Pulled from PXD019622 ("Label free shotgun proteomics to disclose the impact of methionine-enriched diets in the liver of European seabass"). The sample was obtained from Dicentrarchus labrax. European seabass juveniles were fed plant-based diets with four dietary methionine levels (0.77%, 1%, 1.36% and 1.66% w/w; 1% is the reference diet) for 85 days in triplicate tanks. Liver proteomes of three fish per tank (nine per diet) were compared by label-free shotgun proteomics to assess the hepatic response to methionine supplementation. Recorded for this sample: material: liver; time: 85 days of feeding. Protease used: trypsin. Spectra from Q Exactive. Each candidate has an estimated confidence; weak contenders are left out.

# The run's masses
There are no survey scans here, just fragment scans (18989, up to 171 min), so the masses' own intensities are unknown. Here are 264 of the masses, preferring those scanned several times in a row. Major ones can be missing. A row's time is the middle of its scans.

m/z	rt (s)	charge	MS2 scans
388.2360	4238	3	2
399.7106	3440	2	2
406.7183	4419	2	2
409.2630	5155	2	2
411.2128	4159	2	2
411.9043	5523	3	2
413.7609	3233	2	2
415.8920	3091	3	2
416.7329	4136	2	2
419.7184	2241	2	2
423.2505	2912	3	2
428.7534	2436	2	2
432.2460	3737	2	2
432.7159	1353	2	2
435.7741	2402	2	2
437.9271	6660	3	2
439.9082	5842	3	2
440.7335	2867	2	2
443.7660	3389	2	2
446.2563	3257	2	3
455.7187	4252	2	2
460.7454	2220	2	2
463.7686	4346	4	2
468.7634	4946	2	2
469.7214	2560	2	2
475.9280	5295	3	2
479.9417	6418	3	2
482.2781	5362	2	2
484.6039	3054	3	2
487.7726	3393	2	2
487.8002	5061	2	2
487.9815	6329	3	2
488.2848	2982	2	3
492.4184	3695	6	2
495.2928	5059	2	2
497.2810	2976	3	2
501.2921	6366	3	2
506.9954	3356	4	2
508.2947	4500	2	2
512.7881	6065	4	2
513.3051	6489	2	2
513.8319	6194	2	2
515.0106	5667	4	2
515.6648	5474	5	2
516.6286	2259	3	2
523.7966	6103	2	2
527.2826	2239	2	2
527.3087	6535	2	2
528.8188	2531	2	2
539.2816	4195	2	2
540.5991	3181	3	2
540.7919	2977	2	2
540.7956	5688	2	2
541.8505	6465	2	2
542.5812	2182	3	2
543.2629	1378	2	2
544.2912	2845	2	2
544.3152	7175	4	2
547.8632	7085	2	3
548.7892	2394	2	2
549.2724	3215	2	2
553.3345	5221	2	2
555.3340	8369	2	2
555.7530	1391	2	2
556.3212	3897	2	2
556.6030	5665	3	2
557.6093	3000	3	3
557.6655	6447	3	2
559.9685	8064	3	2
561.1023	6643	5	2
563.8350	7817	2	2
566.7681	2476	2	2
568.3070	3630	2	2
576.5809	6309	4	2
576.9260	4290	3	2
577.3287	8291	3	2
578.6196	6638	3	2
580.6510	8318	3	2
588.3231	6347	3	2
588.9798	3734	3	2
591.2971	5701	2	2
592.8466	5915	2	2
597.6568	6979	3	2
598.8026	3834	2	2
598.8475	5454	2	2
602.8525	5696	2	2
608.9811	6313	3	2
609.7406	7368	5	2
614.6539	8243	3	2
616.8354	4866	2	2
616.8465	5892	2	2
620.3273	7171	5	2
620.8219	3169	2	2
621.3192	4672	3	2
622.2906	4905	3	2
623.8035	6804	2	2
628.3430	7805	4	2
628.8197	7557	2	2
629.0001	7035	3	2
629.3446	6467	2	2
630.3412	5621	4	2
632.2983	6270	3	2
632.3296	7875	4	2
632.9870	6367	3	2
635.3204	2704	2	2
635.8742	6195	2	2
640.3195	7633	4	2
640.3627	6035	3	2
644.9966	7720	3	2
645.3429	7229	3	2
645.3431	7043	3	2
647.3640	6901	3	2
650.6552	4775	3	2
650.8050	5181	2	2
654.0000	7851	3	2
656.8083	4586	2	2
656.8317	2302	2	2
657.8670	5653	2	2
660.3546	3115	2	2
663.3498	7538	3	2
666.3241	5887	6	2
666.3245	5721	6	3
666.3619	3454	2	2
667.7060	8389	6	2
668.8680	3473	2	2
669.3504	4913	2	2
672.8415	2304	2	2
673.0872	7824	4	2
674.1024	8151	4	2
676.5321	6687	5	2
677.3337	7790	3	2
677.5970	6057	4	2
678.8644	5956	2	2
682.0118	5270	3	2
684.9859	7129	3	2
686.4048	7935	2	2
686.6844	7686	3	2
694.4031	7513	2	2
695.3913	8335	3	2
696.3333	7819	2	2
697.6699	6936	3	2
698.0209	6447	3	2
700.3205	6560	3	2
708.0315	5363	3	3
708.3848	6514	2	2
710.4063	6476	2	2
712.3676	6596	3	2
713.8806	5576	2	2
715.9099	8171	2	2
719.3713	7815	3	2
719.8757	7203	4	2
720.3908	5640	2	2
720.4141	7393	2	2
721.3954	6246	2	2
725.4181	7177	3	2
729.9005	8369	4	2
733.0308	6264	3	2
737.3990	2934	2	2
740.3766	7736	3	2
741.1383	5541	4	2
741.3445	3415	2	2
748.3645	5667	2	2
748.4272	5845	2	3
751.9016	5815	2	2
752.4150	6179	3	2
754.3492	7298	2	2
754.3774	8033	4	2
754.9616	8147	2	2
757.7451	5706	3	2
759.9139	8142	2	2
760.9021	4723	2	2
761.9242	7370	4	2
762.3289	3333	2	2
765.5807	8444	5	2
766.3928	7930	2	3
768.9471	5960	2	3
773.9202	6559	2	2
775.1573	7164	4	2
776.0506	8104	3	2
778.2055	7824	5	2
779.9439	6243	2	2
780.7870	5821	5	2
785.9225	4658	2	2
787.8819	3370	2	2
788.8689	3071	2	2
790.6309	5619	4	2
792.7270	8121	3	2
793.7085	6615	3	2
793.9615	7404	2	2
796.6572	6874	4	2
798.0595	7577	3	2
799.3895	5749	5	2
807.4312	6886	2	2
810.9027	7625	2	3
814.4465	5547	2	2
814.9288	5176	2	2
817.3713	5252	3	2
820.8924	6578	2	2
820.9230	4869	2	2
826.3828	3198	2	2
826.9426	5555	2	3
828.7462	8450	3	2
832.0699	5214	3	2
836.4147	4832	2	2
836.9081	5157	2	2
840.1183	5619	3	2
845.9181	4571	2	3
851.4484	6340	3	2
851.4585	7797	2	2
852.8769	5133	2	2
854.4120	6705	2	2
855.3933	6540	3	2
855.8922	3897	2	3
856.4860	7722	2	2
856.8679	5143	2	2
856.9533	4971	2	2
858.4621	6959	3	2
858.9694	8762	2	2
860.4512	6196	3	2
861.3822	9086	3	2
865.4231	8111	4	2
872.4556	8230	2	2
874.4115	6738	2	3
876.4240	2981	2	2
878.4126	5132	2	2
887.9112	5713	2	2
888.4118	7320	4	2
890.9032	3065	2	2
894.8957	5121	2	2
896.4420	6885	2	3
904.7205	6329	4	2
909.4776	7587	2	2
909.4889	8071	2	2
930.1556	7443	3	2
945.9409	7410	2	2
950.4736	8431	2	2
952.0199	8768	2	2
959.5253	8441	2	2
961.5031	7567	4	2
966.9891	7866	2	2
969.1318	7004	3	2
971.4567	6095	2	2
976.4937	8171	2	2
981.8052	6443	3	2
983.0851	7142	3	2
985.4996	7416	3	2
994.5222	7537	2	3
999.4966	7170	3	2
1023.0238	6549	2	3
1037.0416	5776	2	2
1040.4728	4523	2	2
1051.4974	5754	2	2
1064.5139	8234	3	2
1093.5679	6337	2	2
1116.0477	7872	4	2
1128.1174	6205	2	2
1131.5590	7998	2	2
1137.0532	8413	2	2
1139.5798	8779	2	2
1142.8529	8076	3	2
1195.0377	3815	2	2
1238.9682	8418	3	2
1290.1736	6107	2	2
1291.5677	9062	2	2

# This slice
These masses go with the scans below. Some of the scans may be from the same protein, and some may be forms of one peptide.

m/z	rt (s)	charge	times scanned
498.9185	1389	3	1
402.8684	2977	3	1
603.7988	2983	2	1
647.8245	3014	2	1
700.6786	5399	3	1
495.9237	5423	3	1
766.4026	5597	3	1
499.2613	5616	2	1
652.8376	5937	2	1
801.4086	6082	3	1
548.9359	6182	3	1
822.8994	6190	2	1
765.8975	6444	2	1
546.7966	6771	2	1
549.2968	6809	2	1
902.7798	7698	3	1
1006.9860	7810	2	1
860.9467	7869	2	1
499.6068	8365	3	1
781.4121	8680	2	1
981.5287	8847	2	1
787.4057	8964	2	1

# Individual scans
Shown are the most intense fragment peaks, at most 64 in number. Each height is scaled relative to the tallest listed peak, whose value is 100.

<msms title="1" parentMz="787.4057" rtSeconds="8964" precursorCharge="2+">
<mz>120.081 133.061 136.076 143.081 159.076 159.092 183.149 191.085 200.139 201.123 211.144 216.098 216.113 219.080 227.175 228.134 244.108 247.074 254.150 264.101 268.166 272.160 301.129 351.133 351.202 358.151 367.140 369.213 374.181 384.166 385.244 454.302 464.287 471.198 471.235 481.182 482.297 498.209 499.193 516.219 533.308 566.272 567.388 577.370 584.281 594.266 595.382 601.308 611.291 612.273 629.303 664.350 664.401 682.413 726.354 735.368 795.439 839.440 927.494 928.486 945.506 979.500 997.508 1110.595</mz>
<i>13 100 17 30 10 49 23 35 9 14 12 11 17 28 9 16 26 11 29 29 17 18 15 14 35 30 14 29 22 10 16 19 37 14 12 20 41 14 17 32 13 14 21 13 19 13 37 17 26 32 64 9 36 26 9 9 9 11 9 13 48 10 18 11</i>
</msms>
Ion assignments: none made
Likeliest peptide: unassigned

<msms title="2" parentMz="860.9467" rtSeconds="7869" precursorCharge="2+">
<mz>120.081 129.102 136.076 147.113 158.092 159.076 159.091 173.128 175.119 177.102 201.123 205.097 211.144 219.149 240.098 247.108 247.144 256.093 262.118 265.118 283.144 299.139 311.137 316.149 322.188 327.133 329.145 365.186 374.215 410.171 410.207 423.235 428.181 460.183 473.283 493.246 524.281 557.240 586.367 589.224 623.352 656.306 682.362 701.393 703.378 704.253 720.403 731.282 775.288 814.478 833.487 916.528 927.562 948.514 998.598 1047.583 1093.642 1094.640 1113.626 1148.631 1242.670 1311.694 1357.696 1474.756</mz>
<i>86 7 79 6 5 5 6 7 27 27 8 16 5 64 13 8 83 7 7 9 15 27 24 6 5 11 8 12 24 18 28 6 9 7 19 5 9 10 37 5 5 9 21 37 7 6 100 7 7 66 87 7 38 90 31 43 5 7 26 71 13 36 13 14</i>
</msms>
Ion assignments:
F immonium: 120.081
Y immonium: 136.076
y1-NH3: 158.092
int. TV-CO: 173.128
y1: 175.119
int. TV: 201.123
int. LP: 211.144
a2: 219.149
int. YT-H2O: 247.108
b2: 247.144
int. YT: 265.118
int. FY-CO: 283.144
int. YY-CO: 299.139
int. FY: 311.137
int. TVD: 316.149
y2: 322.188
int. YY: 327.133
int. YYT-H2O: 410.171
b3: 410.207
y3: 423.235
int. YYT: 428.181
y4: 524.281
y5: 623.352
b5-H2O: 656.306
y6-NH3: 703.378
y6: 720.403
y7: 833.487
y8: 948.514
y9: 1047.583
y10: 1148.631
y11: 1311.694
y12: 1474.756
Likeliest peptide: VFYYTVDLPVTTFR (prob. 90%)
Source protein: NADH dehydrogenase [ubiquinone] 1 beta subcomplex subunit 10 (ndufb10, A0A8C4ETK5)
Further peaks fit a co-eluting peptide: GFGTDEDAIIDIVAQR (2+), giving b2 205.097, b3 262.118, y3 374.215, y4 473.283, y5 586.367, y6 701.393, y7 814.478, y8 927.562, y9 998.598, y10 1113.626, y11 1242.670, y12 1357.696

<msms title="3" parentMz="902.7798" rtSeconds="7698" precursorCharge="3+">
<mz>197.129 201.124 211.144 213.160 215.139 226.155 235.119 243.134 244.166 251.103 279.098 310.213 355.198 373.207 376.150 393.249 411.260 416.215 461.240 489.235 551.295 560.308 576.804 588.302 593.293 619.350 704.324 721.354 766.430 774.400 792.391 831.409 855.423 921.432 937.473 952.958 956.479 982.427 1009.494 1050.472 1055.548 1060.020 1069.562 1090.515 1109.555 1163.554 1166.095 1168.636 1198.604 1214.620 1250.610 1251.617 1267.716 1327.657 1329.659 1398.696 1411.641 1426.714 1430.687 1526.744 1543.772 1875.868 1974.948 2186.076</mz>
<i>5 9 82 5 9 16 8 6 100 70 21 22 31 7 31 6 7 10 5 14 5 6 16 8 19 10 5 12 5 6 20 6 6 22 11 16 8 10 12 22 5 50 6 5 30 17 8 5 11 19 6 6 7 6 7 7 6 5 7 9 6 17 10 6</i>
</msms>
Ion assignments:
int. TL-H2O: 197.129
int. VT: 201.124
int. PL: 211.144
int. LV: 213.160
int. TL: 215.139
y2-H2O: 226.155
int. LE: 243.134
y2: 244.166
a2: 251.103
b2: 279.098
int. PLV: 310.213
y3-H2O: 355.198
y3: 373.207
b3: 376.150
int. PLVT: 411.260
a4: 461.240
b4: 489.235
a5: 560.308
b5: 588.302
y5: 593.293
y6-NH3: 704.324
y6: 721.354
y7: 792.391
y14++: 831.409
y8: 921.432
y16++: 952.958
y17++: 1009.494
y9: 1050.472
y18++: 1060.020
y19++: 1109.555
y10: 1163.554
y20++: 1166.095
y21++: 1214.620
b12: 1430.687
b13-NH3: 1526.744
b13: 1543.772
Likeliest peptide: DYPLVTLNEDRNILEEAQGYEPK (prob. 99%)
Source protein: Coatomer subunit beta' (copb2, A0A8C4EJ59)

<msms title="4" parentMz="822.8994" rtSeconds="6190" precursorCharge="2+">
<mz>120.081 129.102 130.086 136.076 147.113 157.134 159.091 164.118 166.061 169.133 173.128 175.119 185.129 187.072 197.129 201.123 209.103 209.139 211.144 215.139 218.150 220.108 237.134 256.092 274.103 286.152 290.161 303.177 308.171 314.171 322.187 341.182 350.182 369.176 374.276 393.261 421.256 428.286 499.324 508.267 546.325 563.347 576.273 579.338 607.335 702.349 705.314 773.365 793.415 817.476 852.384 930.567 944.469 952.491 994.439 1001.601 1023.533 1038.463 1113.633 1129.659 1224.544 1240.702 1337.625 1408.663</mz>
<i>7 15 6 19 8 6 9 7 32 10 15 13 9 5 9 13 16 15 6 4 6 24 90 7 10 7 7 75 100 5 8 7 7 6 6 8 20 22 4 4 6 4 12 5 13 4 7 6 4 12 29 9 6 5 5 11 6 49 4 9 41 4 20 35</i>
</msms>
Ion assignments:
F immonium: 120.081
int. AL-CO: 157.134
W immonium: 159.091
y1: 175.119
int. AL: 185.129
int. AD: 187.072
int. HA: 209.103
a2: 209.139
b2: 237.134
int. SAD-H2O: 256.092
int. SAD: 274.103
y2-NH3: 286.152
b3-H2O: 290.161
y2: 303.177
b3: 308.171
int. HAL: 322.187
a4: 393.261
b4: 421.256
int. HALW: 508.267
y5: 576.273
a5: 579.338
b5: 607.335
y6: 705.314
y12++: 773.365
b6: 793.415
y7: 852.384
y8: 1038.463
y9: 1224.544
y10: 1337.625
y11: 1408.663
Likeliest peptide: VHALWWFESADQR (prob. 99%)
Source protein: Nipsnap homolog 3A (NIPSNAP3B, A0A8P4KEW4)

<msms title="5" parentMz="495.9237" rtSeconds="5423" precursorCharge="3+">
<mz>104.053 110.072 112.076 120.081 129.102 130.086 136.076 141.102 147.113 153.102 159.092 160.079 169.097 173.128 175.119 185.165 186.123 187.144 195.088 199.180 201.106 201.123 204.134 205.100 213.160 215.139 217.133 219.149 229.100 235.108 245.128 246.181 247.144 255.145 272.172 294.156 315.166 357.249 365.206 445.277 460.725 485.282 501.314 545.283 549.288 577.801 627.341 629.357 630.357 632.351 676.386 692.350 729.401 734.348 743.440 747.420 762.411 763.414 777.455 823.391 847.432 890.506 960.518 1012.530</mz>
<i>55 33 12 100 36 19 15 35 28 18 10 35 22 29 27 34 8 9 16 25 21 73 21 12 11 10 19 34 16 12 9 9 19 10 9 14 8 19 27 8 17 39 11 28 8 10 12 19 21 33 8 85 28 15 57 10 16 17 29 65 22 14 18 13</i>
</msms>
Ion assignments:
M immonium: 104.053
H immonium: 110.072
y1-H2O: 129.102
y1-NH3: 130.086
y1: 147.113
y2-H2O: 186.123
y2: 204.134
a2: 205.100
y3-NH3: 315.166
y4: 445.277
y9++: 549.288
y10++: 577.801
y11++: 627.341
y6: 734.348
y7: 847.432
y8: 960.518
Likeliest peptide: MTVGHLIEC[+57.0215]LQGK (prob. 99%)
Source protein: DNA-directed RNA polymerase subunit beta (LOC127374471, A0A8C4H4W6)

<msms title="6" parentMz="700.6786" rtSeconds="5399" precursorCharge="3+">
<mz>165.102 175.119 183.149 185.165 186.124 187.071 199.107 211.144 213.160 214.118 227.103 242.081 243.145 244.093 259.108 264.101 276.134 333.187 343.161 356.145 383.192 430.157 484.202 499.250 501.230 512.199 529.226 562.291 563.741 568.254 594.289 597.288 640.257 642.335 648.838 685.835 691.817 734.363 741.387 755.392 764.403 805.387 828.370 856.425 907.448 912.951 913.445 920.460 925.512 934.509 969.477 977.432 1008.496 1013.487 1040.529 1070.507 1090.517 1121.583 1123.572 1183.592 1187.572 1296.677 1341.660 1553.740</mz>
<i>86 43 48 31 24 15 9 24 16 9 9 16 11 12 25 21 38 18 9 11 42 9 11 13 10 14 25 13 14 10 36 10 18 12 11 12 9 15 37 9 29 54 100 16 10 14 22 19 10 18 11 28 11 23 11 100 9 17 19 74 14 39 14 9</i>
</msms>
Ion assignments:
y1: 175.119
int. GGK: 243.145
b2-NH3: 259.108
b2: 276.134
int. ENV: 343.161
int. GEEN: 430.157
y4: 568.254
y11++: 648.838
y13++: 755.392
y6: 828.370
y16++: 912.951
y16++ M+1: 913.445
y8: 1013.487
y9: 1070.507
y10: 1183.592
y11: 1296.677
Likeliest peptide: FQGEENVIIGGKPYMFDR (prob. 99%)
Source protein: Kinesin-like protein (LOC127361604, A0A8C4HBH8)

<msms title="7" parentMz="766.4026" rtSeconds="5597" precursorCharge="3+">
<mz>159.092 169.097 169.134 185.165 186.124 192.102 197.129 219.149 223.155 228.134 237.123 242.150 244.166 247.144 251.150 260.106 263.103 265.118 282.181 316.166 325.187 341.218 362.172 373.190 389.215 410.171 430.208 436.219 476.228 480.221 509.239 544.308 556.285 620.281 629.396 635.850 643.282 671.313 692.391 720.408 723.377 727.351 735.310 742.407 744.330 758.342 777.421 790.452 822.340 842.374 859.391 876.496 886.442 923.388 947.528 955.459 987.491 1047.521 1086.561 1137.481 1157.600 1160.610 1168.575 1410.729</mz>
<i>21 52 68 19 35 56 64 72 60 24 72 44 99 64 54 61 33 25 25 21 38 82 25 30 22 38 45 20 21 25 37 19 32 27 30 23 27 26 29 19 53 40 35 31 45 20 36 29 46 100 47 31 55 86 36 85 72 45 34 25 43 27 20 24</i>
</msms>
Ion assignments:
a2: 237.123
y2: 244.166
b2: 265.118
b3: 362.172
y7: 723.377
y8: 886.442
y9: 987.491
y10: 1086.561
y11: 1157.600
Likeliest peptide: YTPVQQGPLGVAVTYGGDHIPK (prob. 90%)
Source protein: Calponin-homology (CH) domain-containing protein (A0A8C4I1L6)

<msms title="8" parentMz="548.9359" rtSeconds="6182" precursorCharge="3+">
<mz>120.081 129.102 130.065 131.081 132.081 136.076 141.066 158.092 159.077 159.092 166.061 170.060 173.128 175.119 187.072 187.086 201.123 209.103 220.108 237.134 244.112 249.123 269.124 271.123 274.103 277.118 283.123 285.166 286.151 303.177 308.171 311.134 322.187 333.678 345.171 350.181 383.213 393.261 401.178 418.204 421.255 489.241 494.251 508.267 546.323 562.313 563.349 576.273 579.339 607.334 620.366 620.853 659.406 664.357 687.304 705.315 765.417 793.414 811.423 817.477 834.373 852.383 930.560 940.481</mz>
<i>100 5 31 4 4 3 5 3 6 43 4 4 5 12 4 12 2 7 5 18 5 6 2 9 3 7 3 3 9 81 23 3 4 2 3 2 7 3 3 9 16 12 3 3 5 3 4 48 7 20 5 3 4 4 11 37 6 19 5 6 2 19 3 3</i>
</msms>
Same neutral mass as scan 4, at another charge and at about the same time. Recurring here: that scan's b4, b5, b6, y1, y2, y5, y6 and y7.
Ion assignments:
F immonium: 120.081
int. SA-CO: 131.081
int. SA-H2O: 141.066
y1-NH3: 158.092
int. SA: 159.077
W immonium: 159.092
y1: 175.119
int. AD: 187.072
int. HA: 209.103
b2: 237.134
int. FE-CO: 249.123
int. SAD: 274.103
int. FE: 277.118
y2-H2O: 285.166
y2-NH3: 286.151
y2: 303.177
b3: 308.171
int. HAL: 322.187
a4: 393.261
y3-NH3: 401.178
y3: 418.204
b4: 421.255
y4: 489.241
int. HALW: 508.267
y5: 576.273
a5: 579.339
b5: 607.334
y6-H2O: 687.304
y6: 705.315
a6: 765.417
b6: 793.414
y7-H2O: 834.373
y7: 852.383
b7: 940.481
Likeliest peptide: VHALWWFESADQR (prob. 99%)
Source protein: Nipsnap homolog 3A (NIPSNAP3B, A0A8P4KEW4)

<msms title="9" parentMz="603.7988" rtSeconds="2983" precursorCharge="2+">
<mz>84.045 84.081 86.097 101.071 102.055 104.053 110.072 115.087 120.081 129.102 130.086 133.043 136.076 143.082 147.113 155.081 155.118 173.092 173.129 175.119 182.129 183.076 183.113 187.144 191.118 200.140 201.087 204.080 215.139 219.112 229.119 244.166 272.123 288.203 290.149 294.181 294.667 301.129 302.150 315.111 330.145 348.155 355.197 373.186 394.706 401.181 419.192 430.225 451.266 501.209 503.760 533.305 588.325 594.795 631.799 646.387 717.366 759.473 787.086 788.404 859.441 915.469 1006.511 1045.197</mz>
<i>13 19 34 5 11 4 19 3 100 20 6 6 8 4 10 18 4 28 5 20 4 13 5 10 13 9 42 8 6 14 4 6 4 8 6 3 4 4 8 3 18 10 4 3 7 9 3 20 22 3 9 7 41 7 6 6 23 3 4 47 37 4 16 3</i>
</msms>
Ion assignments:
E-H2O immonium: 84.045
L/I immonium: 86.097
a1: 102.055
H immonium: 110.072
int. AA-CO: 115.087
F immonium: 120.081
Y immonium: 136.076
int. AA: 143.082
a2: 173.092
y1: 175.119
b2-H2O: 183.076
int. AF-CO: 191.118
b2: 201.087
int. AF: 219.112
int. AAE: 272.123
y2: 288.203
int. AFA: 290.149
int. HY: 301.129
b3-H2O: 330.145
b3: 348.155
y6++: 394.706
b4-H2O: 401.181
b4: 419.192
y7++: 430.225
y3: 451.266
int. AEHY: 501.209
y8++: 503.760
y4: 588.325
parent-H2O++: 594.795
y5: 717.366
y6: 788.404
y7: 859.441
y8: 1006.511
Likeliest peptide: EAFAAEHYLR (prob. 99%)
Source protein: Coatomer subunit beta' (copb2, A0A8C4EJ59)

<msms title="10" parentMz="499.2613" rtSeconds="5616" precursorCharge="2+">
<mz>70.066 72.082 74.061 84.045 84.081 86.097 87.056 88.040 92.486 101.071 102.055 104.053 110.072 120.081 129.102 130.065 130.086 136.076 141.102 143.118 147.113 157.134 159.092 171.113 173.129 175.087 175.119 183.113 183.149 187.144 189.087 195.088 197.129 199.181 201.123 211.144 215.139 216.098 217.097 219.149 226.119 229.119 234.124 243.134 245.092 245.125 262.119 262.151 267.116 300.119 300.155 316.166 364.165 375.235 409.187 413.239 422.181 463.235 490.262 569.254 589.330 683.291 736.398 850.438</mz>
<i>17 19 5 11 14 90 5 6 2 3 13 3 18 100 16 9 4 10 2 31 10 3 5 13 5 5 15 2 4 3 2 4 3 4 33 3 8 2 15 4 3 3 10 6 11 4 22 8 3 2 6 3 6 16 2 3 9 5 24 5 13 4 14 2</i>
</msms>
Ion assignments:
V immonium: 72.082
L/I immonium: 86.097
N immonium: 87.056
D immonium: 88.040
F immonium: 120.081
int. LS-CO: 173.129
y1: 175.119
int. LS-H2O: 183.113
int. LS: 201.123
int. DL: 229.119
a2: 234.124
b2-NH3: 245.092
y2-NH3: 245.125
b2: 262.119
y2: 262.151
y3: 375.235
b3: 409.187
y4: 490.262
y5: 589.330
y6: 736.398
y7: 850.438
Likeliest peptide: FNFVDLSR (prob. 99%)
Source protein: dipeptidyl-peptidase IV (LOC127365535, A0A8C4F4K7)

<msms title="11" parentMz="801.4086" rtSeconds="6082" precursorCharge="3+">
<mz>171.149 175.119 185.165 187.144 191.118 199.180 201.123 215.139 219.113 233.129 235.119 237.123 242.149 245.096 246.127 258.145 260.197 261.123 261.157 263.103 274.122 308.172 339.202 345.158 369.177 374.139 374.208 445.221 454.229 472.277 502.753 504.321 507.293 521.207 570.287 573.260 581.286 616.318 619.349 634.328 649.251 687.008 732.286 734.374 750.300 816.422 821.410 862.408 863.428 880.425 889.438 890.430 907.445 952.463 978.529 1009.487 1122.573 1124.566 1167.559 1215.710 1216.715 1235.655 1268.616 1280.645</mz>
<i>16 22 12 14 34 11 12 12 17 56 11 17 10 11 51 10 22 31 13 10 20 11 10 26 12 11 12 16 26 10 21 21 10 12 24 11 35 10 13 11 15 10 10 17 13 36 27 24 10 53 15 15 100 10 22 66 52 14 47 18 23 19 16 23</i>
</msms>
Ion assignments:
y3++: 187.144
int. LT: 215.139
int. PY-CO: 233.129
int. HP: 235.119
a2: 246.127
y2: 260.197
int. PY: 261.123
b2: 274.122
int. AVH: 308.172
b3: 345.158
int. PYI: 374.208
b8-H2O++: 445.221
b8++: 454.229
b9++: 502.753
y4: 504.321
b5: 581.286
y5: 619.349
y6: 734.374
y7: 821.410
b8-H2O: 889.438
b8: 907.445
y9: 1009.487
y10: 1122.573
b10: 1167.559
y11: 1235.655
b11: 1280.645
Likeliest peptide: C[+57.0215]IAVHPTQPYILTSSDDMLIK (prob. 99%)
Source protein: Coatomer subunit beta' (copb2, A0A8C4EJ59)

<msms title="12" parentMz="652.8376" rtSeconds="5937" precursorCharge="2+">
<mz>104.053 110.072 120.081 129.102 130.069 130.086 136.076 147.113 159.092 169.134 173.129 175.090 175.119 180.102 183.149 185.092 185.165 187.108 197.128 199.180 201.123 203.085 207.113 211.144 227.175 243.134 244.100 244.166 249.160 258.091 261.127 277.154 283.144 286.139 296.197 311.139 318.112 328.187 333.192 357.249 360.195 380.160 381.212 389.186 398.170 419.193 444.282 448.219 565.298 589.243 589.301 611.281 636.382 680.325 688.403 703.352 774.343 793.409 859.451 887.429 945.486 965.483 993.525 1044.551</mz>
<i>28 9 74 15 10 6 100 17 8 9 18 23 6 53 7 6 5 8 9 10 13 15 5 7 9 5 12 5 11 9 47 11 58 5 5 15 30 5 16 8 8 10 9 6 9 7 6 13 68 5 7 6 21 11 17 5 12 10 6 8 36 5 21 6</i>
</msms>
Ion assignments:
M immonium: 104.053
F immonium: 120.081
y1-H2O: 129.102
y1-NH3: 130.086
y1: 147.113
b2-CH4SO: 197.128
b2: 261.127
b3-CH4SO: 296.197
y3: 357.249
b3: 360.195
y4: 444.282
int. PC[+57.0215]PFS: 589.243
y6: 688.403
y8: 945.486
y9: 1044.551
Likeliest peptide: LM[+15.9949]VPC[+57.0215]PFSPLK (prob. 99%)
Source protein: Nipsnap homolog 3A (NIPSNAP3B, A0A8P4KEW4)

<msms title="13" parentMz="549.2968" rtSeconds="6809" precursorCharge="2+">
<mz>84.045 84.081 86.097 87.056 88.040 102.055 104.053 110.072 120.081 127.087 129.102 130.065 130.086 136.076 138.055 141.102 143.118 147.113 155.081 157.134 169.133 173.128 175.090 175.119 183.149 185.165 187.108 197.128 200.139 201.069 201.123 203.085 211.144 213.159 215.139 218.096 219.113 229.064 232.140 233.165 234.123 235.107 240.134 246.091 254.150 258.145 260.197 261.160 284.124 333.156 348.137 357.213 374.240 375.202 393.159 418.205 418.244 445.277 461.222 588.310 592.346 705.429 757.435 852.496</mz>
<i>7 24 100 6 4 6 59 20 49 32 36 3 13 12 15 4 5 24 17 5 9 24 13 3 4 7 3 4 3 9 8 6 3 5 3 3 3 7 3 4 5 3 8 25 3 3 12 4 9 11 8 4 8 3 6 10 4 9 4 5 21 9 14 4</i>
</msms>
Ion assignments:
K-NH3 immonium: 84.081
L/I immonium: 86.097
N immonium: 87.056
M immonium: 104.053
F immonium: 120.081
y1-H2O: 129.102
y1-NH3: 130.086
y1: 147.113
a2: 218.096
int. FA: 219.113
b2-NH3: 229.064
int. FL-CO: 233.165
b2: 246.091
y2: 260.197
int. FL: 261.160
int. FAN: 333.156
y3-NH3: 357.213
y3: 374.240
int. NFL: 375.202
b3: 393.159
y7-NH3++: 418.244
y4: 445.277
y5: 592.346
y6: 705.429
y7: 852.496
Likeliest peptide: MNFLFANLK (prob. 99%)
Source protein: TBC1 domain family member 9B (LOC127374467, A0A8P4KN37)

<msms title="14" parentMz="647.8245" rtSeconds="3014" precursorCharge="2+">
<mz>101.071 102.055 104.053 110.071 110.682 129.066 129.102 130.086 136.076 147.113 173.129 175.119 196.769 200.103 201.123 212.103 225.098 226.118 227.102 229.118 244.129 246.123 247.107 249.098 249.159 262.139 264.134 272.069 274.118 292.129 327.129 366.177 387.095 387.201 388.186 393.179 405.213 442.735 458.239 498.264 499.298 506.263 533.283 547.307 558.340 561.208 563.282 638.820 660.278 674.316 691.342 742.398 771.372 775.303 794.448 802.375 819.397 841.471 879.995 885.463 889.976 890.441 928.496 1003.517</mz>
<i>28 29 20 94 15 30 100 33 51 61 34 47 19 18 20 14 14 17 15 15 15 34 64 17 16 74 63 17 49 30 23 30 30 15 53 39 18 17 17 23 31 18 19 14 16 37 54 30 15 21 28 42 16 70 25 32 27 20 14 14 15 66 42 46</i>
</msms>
Ion assignments:
a1: 101.071
M immonium: 104.053
y1-H2O: 129.102
y1-NH3: 130.086
Y immonium: 136.076
y1: 147.113
int. AQ: 200.103
y2-H2O: 244.129
y2: 262.139
a2: 264.134
b2-H2O: 274.118
b2: 292.129
b3-H2O: 387.201
b3-NH3: 388.186
y3: 393.179
b3: 405.213
b4-H2O: 458.239
y4: 506.263
y5: 563.282
parent-H2O++: 638.820
y6-NH3: 674.316
y6: 691.342
b7-H2O: 771.372
y7-NH3: 802.375
y7: 819.397
y8: 890.441
y9: 1003.517
Likeliest peptide: QYLAQQGIMDK (prob. 99%)
Source protein: 26S proteasome non-ATPase regulatory subunit 5 (A0A8C4DE72)

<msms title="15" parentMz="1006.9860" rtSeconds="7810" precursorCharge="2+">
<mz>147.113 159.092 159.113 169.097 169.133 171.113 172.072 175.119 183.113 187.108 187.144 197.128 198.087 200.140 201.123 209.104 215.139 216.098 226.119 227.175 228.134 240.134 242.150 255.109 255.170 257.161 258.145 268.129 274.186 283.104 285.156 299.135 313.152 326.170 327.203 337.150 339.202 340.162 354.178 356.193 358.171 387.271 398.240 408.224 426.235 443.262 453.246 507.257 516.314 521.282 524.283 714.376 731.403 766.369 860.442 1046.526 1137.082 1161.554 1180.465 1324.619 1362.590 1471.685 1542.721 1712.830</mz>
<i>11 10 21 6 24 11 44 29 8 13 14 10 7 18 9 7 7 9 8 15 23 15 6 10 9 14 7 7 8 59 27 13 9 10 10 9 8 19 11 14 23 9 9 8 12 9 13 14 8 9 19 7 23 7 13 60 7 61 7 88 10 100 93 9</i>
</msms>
Ion assignments:
W immonium: 159.092
a2: 159.113
b2-H2O: 169.097
int. GL: 171.113
int. NG: 172.072
y1: 175.119
b2: 187.108
int. NT-H2O: 198.087
int. NT: 216.098
int. GLA: 242.150
y2-NH3: 257.161
y2: 274.186
int. NGL: 285.156
b4-H2O: 340.162
int. NGLA: 356.193
b4: 358.171
y3: 387.271
b5-H2O: 453.246
y4: 516.314
b6-H2O: 524.283
y6-NH3: 714.376
y6: 731.403
y7: 860.442
y8: 1046.526
y9: 1161.554
y10: 1324.619
y11: 1471.685
y12: 1542.721
y14: 1712.830
Likeliest peptide: SVNGLAFYDWENTELVR (prob. 99%)
Source protein: Coatomer subunit beta' (copb2, A0A8C4EJ59)

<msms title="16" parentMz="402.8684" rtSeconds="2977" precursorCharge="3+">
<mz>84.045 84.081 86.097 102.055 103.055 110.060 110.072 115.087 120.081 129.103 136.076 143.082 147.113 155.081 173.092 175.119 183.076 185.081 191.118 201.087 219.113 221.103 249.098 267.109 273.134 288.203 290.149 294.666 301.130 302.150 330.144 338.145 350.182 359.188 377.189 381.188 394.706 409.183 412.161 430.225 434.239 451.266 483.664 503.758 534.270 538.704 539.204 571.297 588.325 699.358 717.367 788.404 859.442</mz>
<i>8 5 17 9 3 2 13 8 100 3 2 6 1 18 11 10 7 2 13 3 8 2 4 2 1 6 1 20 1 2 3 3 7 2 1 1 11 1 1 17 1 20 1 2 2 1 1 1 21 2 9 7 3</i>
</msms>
The same neutral mass as scan 9, at another charge and at about the same time. Recurring here: that scan's y3, y4, y5, y6, y6++, y7, y7++ and y8++.
Ion assignments:
E-H2O immonium: 84.045
L/I immonium: 86.097
a1: 102.055
H immonium: 110.072
int. AA-CO: 115.087
F immonium: 120.081
Y immonium: 136.076
int. AA: 143.082
a2: 173.092
y1: 175.119
b2-H2O: 183.076
int. AF-CO: 191.118
b2: 201.087
int. AF: 219.113
int. EH-H2O: 249.098
int. EH: 267.109
int. HY-CO: 273.134
y2: 288.203
int. AFA: 290.149
y4++: 294.666
int. HY: 301.130
b3-H2O: 330.144
int. AEH: 338.145
y5-H2O++: 350.182
y5++: 359.188
y6++: 394.706
int. AAEH: 409.183
y7++: 430.225
y3-NH3: 434.239
y3: 451.266
y8++: 503.758
y4-NH3: 571.297
y4: 588.325
y5-H2O: 699.358
y5: 717.367
y6: 788.404
y7: 859.442
Likeliest peptide: EAFAAEHYLR (prob. 99%)
Source protein: Coatomer subunit beta' (copb2, A0A8C4EJ59)

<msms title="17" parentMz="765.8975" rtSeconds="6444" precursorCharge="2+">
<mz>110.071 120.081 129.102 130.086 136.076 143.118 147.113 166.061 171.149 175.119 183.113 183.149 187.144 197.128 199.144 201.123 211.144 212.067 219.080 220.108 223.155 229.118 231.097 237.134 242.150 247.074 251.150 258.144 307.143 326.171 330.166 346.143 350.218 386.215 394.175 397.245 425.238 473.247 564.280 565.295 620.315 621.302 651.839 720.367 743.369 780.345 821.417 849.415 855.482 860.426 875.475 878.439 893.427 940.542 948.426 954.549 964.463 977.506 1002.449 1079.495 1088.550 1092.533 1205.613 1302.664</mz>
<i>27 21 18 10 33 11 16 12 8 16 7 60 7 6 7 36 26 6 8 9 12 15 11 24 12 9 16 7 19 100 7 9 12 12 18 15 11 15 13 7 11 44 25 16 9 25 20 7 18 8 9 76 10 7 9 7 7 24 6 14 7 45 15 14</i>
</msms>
Ion assignments:
y1-H2O: 129.102
y1-NH3: 130.086
y1: 147.113
int. LP-CO: 183.149
a2: 201.123
int. LP: 211.144
b2: 229.118
int. VGT: 258.144
y2: 307.143
b3: 326.171
y3: 394.175
int. PLDV: 425.238
y5: 564.280
y6: 621.302
y13++: 651.839
y7: 720.367
y8: 821.417
y9-H2O: 860.426
y9: 878.439
y10: 977.506
y11: 1092.533
y12: 1205.613
y13: 1302.664
Likeliest peptide: DLPLDVGTVGGLSC[+57.0215]K (prob. 99%)
Source protein: Prolyl endopeptidase (LOC127358302, A0A8P4K7C4)

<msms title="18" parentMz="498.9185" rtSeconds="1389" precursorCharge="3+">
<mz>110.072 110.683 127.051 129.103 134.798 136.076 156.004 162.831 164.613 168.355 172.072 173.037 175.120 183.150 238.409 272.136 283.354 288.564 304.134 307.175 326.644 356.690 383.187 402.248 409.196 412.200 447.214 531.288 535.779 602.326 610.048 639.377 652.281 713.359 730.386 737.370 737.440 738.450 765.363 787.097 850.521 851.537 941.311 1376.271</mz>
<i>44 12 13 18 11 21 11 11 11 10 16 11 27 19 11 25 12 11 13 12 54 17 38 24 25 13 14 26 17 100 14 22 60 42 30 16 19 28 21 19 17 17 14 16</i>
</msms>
Ion assignments:
H immonium: 110.072
y1: 175.120
b2: 272.136
b5++: 326.644
y6-H2O++: 356.690
b6++: 383.187
y3: 402.248
b3: 409.196
b7++: 447.214
y4: 531.288
y5: 602.326
b5: 652.281
y6-NH3: 713.359
y6: 730.386
a6: 737.370
b6: 765.363
Likeliest peptide: RDHENLQAELNR (prob. 99%)
Source protein: Kinesin-like protein (LOC127361604, A0A8C4HBH8)

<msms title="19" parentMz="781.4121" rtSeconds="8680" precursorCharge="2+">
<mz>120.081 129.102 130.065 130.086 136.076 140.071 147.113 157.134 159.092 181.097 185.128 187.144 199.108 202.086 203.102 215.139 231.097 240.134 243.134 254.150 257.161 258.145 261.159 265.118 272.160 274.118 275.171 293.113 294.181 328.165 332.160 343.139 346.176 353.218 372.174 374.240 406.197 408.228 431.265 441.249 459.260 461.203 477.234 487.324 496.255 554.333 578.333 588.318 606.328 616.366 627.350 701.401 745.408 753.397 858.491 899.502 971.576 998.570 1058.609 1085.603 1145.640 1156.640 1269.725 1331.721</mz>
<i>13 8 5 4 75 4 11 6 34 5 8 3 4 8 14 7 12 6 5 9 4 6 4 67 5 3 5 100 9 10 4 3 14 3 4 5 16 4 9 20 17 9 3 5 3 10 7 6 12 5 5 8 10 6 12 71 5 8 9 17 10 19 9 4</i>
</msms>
Ion assignments:
y1-H2O: 129.102
y1-NH3: 130.086
y1: 147.113
W immonium: 159.092
a2: 203.102
b2: 231.097
y2-H2O: 257.161
y2-NH3: 258.145
y2: 275.171
y3: 374.240
y4: 487.324
y5: 616.366
y6: 745.408
y7: 858.491
y8: 971.576
y9: 1058.609
y10: 1145.640
y11: 1331.721
Likeliest peptide: TEWSSLLEELVQK (prob. 99%)
Source protein: ATP-dependent 6-phosphofructokinase (A0A8C4H8Z5)

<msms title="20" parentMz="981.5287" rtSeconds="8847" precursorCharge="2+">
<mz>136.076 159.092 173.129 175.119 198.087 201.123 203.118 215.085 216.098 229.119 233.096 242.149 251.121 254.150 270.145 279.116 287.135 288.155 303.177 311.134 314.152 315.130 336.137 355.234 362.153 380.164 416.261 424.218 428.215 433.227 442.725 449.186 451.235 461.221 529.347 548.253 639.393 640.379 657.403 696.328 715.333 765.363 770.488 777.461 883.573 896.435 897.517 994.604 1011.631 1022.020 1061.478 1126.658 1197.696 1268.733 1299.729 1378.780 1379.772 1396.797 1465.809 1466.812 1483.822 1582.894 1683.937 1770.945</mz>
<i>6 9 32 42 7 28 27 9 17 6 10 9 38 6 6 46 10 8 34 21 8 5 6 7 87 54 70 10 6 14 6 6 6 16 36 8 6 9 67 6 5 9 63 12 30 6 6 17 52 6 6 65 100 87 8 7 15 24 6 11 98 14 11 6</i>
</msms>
Ion assignments:
int. TV-CO: 173.129
y1: 175.119
int. SQ-H2O: 198.087
int. TV: 201.123
int. MT-H2O: 215.085
int. SQ: 216.098
int. MT: 233.096
int. QL: 242.149
a2: 251.121
int. TVS-H2O: 270.145
b2: 279.116
int. SQA: 287.135
int. TVS: 288.155
y2: 303.177
int. ADQ: 315.130
int. QLI: 355.234
b3-H2O: 362.153
b3: 380.164
y3: 416.261
int. ADQL: 428.215
b4-H2O: 461.221
y4: 529.347
b5-H2O: 548.253
y5-NH3: 640.379
y5: 657.403
b7: 765.363
y6: 770.488
y7: 883.573
y8-NH3: 994.604
y8: 1011.631
b10-H2O: 1061.478
y9: 1126.658
y10: 1197.696
y11: 1268.733
y12-H2O: 1378.780
y12-NH3: 1379.772
y12: 1396.797
y13-H2O: 1465.809
y13: 1483.822
y14: 1582.894
y15: 1683.937
Likeliest peptide: FMTVSQAADQLIQIIQR (prob. 99%)
Source protein: diphthine methyl ester synthase (dph5, A0A8P4FZE2)

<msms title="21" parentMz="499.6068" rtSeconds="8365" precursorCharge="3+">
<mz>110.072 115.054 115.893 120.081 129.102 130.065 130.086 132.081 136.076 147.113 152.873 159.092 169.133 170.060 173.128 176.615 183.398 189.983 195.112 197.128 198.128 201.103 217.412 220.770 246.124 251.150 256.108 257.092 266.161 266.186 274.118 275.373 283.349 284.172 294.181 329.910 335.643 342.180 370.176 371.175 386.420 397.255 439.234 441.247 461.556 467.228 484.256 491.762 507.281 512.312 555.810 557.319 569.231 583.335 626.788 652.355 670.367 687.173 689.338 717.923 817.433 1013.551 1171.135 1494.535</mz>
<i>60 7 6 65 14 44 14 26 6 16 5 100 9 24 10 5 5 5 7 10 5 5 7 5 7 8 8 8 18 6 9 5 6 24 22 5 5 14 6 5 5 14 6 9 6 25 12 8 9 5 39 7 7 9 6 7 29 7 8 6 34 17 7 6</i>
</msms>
Ion assignments:
H immonium: 110.072
F immonium: 120.081
y1-H2O: 129.102
y1-NH3: 130.086
y1: 147.113
W immonium: 159.092
int. PV-CO: 169.133
int. PP: 195.112
int. PV: 197.128
a2: 246.124
int. LH: 251.150
b2-H2O: 256.108
y2-H2O: 266.161
b2: 274.118
y2: 284.172
int. PPV: 294.181
y3: 397.255
int. PPVF: 441.247
b4: 484.256
y8++: 507.281
y9++: 555.810
y4: 583.335
y5-H2O: 652.355
y5: 670.367
y6: 817.433
y8: 1013.551
Likeliest peptide: WSIPPVFSWLHK (prob. 99%)
Source protein: Trifunctional purine biosynthetic protein adenosine-3 (A0A8C4GQ34)

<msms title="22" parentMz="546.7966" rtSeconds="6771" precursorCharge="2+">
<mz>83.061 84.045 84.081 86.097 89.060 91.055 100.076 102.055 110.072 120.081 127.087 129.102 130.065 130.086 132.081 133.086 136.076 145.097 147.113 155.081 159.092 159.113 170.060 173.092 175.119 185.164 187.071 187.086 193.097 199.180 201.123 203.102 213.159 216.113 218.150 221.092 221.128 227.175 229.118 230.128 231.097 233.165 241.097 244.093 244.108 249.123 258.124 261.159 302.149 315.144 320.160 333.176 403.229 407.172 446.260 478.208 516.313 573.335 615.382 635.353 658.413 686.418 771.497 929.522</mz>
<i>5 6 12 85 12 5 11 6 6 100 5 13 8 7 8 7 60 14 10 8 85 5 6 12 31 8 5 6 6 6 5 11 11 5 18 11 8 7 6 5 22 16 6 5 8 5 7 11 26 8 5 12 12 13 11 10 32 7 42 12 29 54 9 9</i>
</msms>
Ion assignments:
L/I immonium: 86.097
Y immonium: 136.076
W immonium: 159.092
y1: 175.119
int. VL-CO: 185.164
a2: 193.097
int. LL-CO: 199.180
int. LD-CO: 201.123
int. VL: 213.159
int. GW-CO: 216.113
b2: 221.092
int. LL: 227.175
int. LD: 229.118
int. WA-CO: 230.128
int. GW: 244.108
int. WA: 258.124
int. GWA: 315.144
y3: 403.229
b3: 407.172
b4: 478.208
y4: 516.313
y5: 615.382
y6: 686.418
y8: 929.522
Likeliest peptide: YGWAVLLDR (prob. 99%)
Source protein: dipeptidyl-peptidase IV (LOC127365535, A0A8C4F4K7)

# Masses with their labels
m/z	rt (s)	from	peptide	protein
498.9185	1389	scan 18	RDHENLQAELNR	Kinesin-like protein (A0A8C4HBH8)
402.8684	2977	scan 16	EAFAAEHYLR	copb2
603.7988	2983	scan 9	EAFAAEHYLR	copb2
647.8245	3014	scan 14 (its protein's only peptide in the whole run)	QYLAQQGIMDK	26S proteasome non-ATPase regulatory subunit 5 (A0A8C4DE72) (rests on one peptide)
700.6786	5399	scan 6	FQGEENVIIGGKPYMFDR	Kinesin-like protein (A0A8C4HBH8)
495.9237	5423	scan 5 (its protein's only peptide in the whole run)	MTVGHLIEC[+57.0215]LQGK	DNA-directed RNA polymerase subunit beta (A0A8C4H4W6) (rests on one peptide)
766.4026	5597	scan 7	YTPVQQGPLGVAVTYGGDHIPK	Calponin-homology (CH) domain-containing protein (A0A8C4I1L6)
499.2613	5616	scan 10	FNFVDLSR	dipeptidyl-peptidase IV (A0A8C4F4K7)
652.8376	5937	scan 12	LM[+15.9949]VPC[+57.0215]PFSPLK	NIPSNAP3B
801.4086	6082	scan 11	C[+57.0215]IAVHPTQPYILTSSDDMLIK	copb2
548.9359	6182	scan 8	VHALWWFESADQR	NIPSNAP3B
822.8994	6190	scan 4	VHALWWFESADQR	NIPSNAP3B
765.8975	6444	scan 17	DLPLDVGTVGGLSC[+57.0215]K	Prolyl endopeptidase (A0A8P4K7C4)
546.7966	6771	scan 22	YGWAVLLDR	dipeptidyl-peptidase IV (A0A8C4F4K7)
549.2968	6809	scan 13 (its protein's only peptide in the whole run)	MNFLFANLK	TBC1 domain family member 9B (A0A8P4KN37) (rests on one peptide)
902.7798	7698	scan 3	DYPLVTLNEDRNILEEAQGYEPK	copb2
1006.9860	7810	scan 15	SVNGLAFYDWENTELVR	copb2
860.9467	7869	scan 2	VFYYTVDLPVTTFR	ndufb10
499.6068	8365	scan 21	WSIPPVFSWLHK	Trifunctional purine biosynthetic protein adenosine-3 (A0A8C4GQ34)
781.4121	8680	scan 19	TEWSSLLEELVQK	ATP-dependent 6-phosphofructokinase (A0A8C4H8Z5)
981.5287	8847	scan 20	FMTVSQAADQLIQIIQR	dph5
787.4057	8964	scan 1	unknown	-

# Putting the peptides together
- Scans 3, 9, 11, 15 and 16: 4 peptides of Coatomer subunit beta' (copb2, A0A8C4EJ59). These scans cover residues 104-124, 443-459, 803-812 and 824-846 of its 931 residues.
- Scans 4, 8 and 12: 2 peptides of Nipsnap homolog 3A (NIPSNAP3B, A0A8P4KEW4). These scans cover residues 201-213 and 244-254 of its 254 residues.
- Scans 6 and 18: 2 peptides of Kinesin-like protein (LOC127361604, A0A8C4HBH8). These scans cover residues 33-50 and 463-474 of its 963 residues.
- Scans 10 and 22: 2 peptides of dipeptidyl-peptidase IV (LOC127365535, A0A8C4F4K7). These scans cover residues 386-394 and 738-745 of its 885 residues.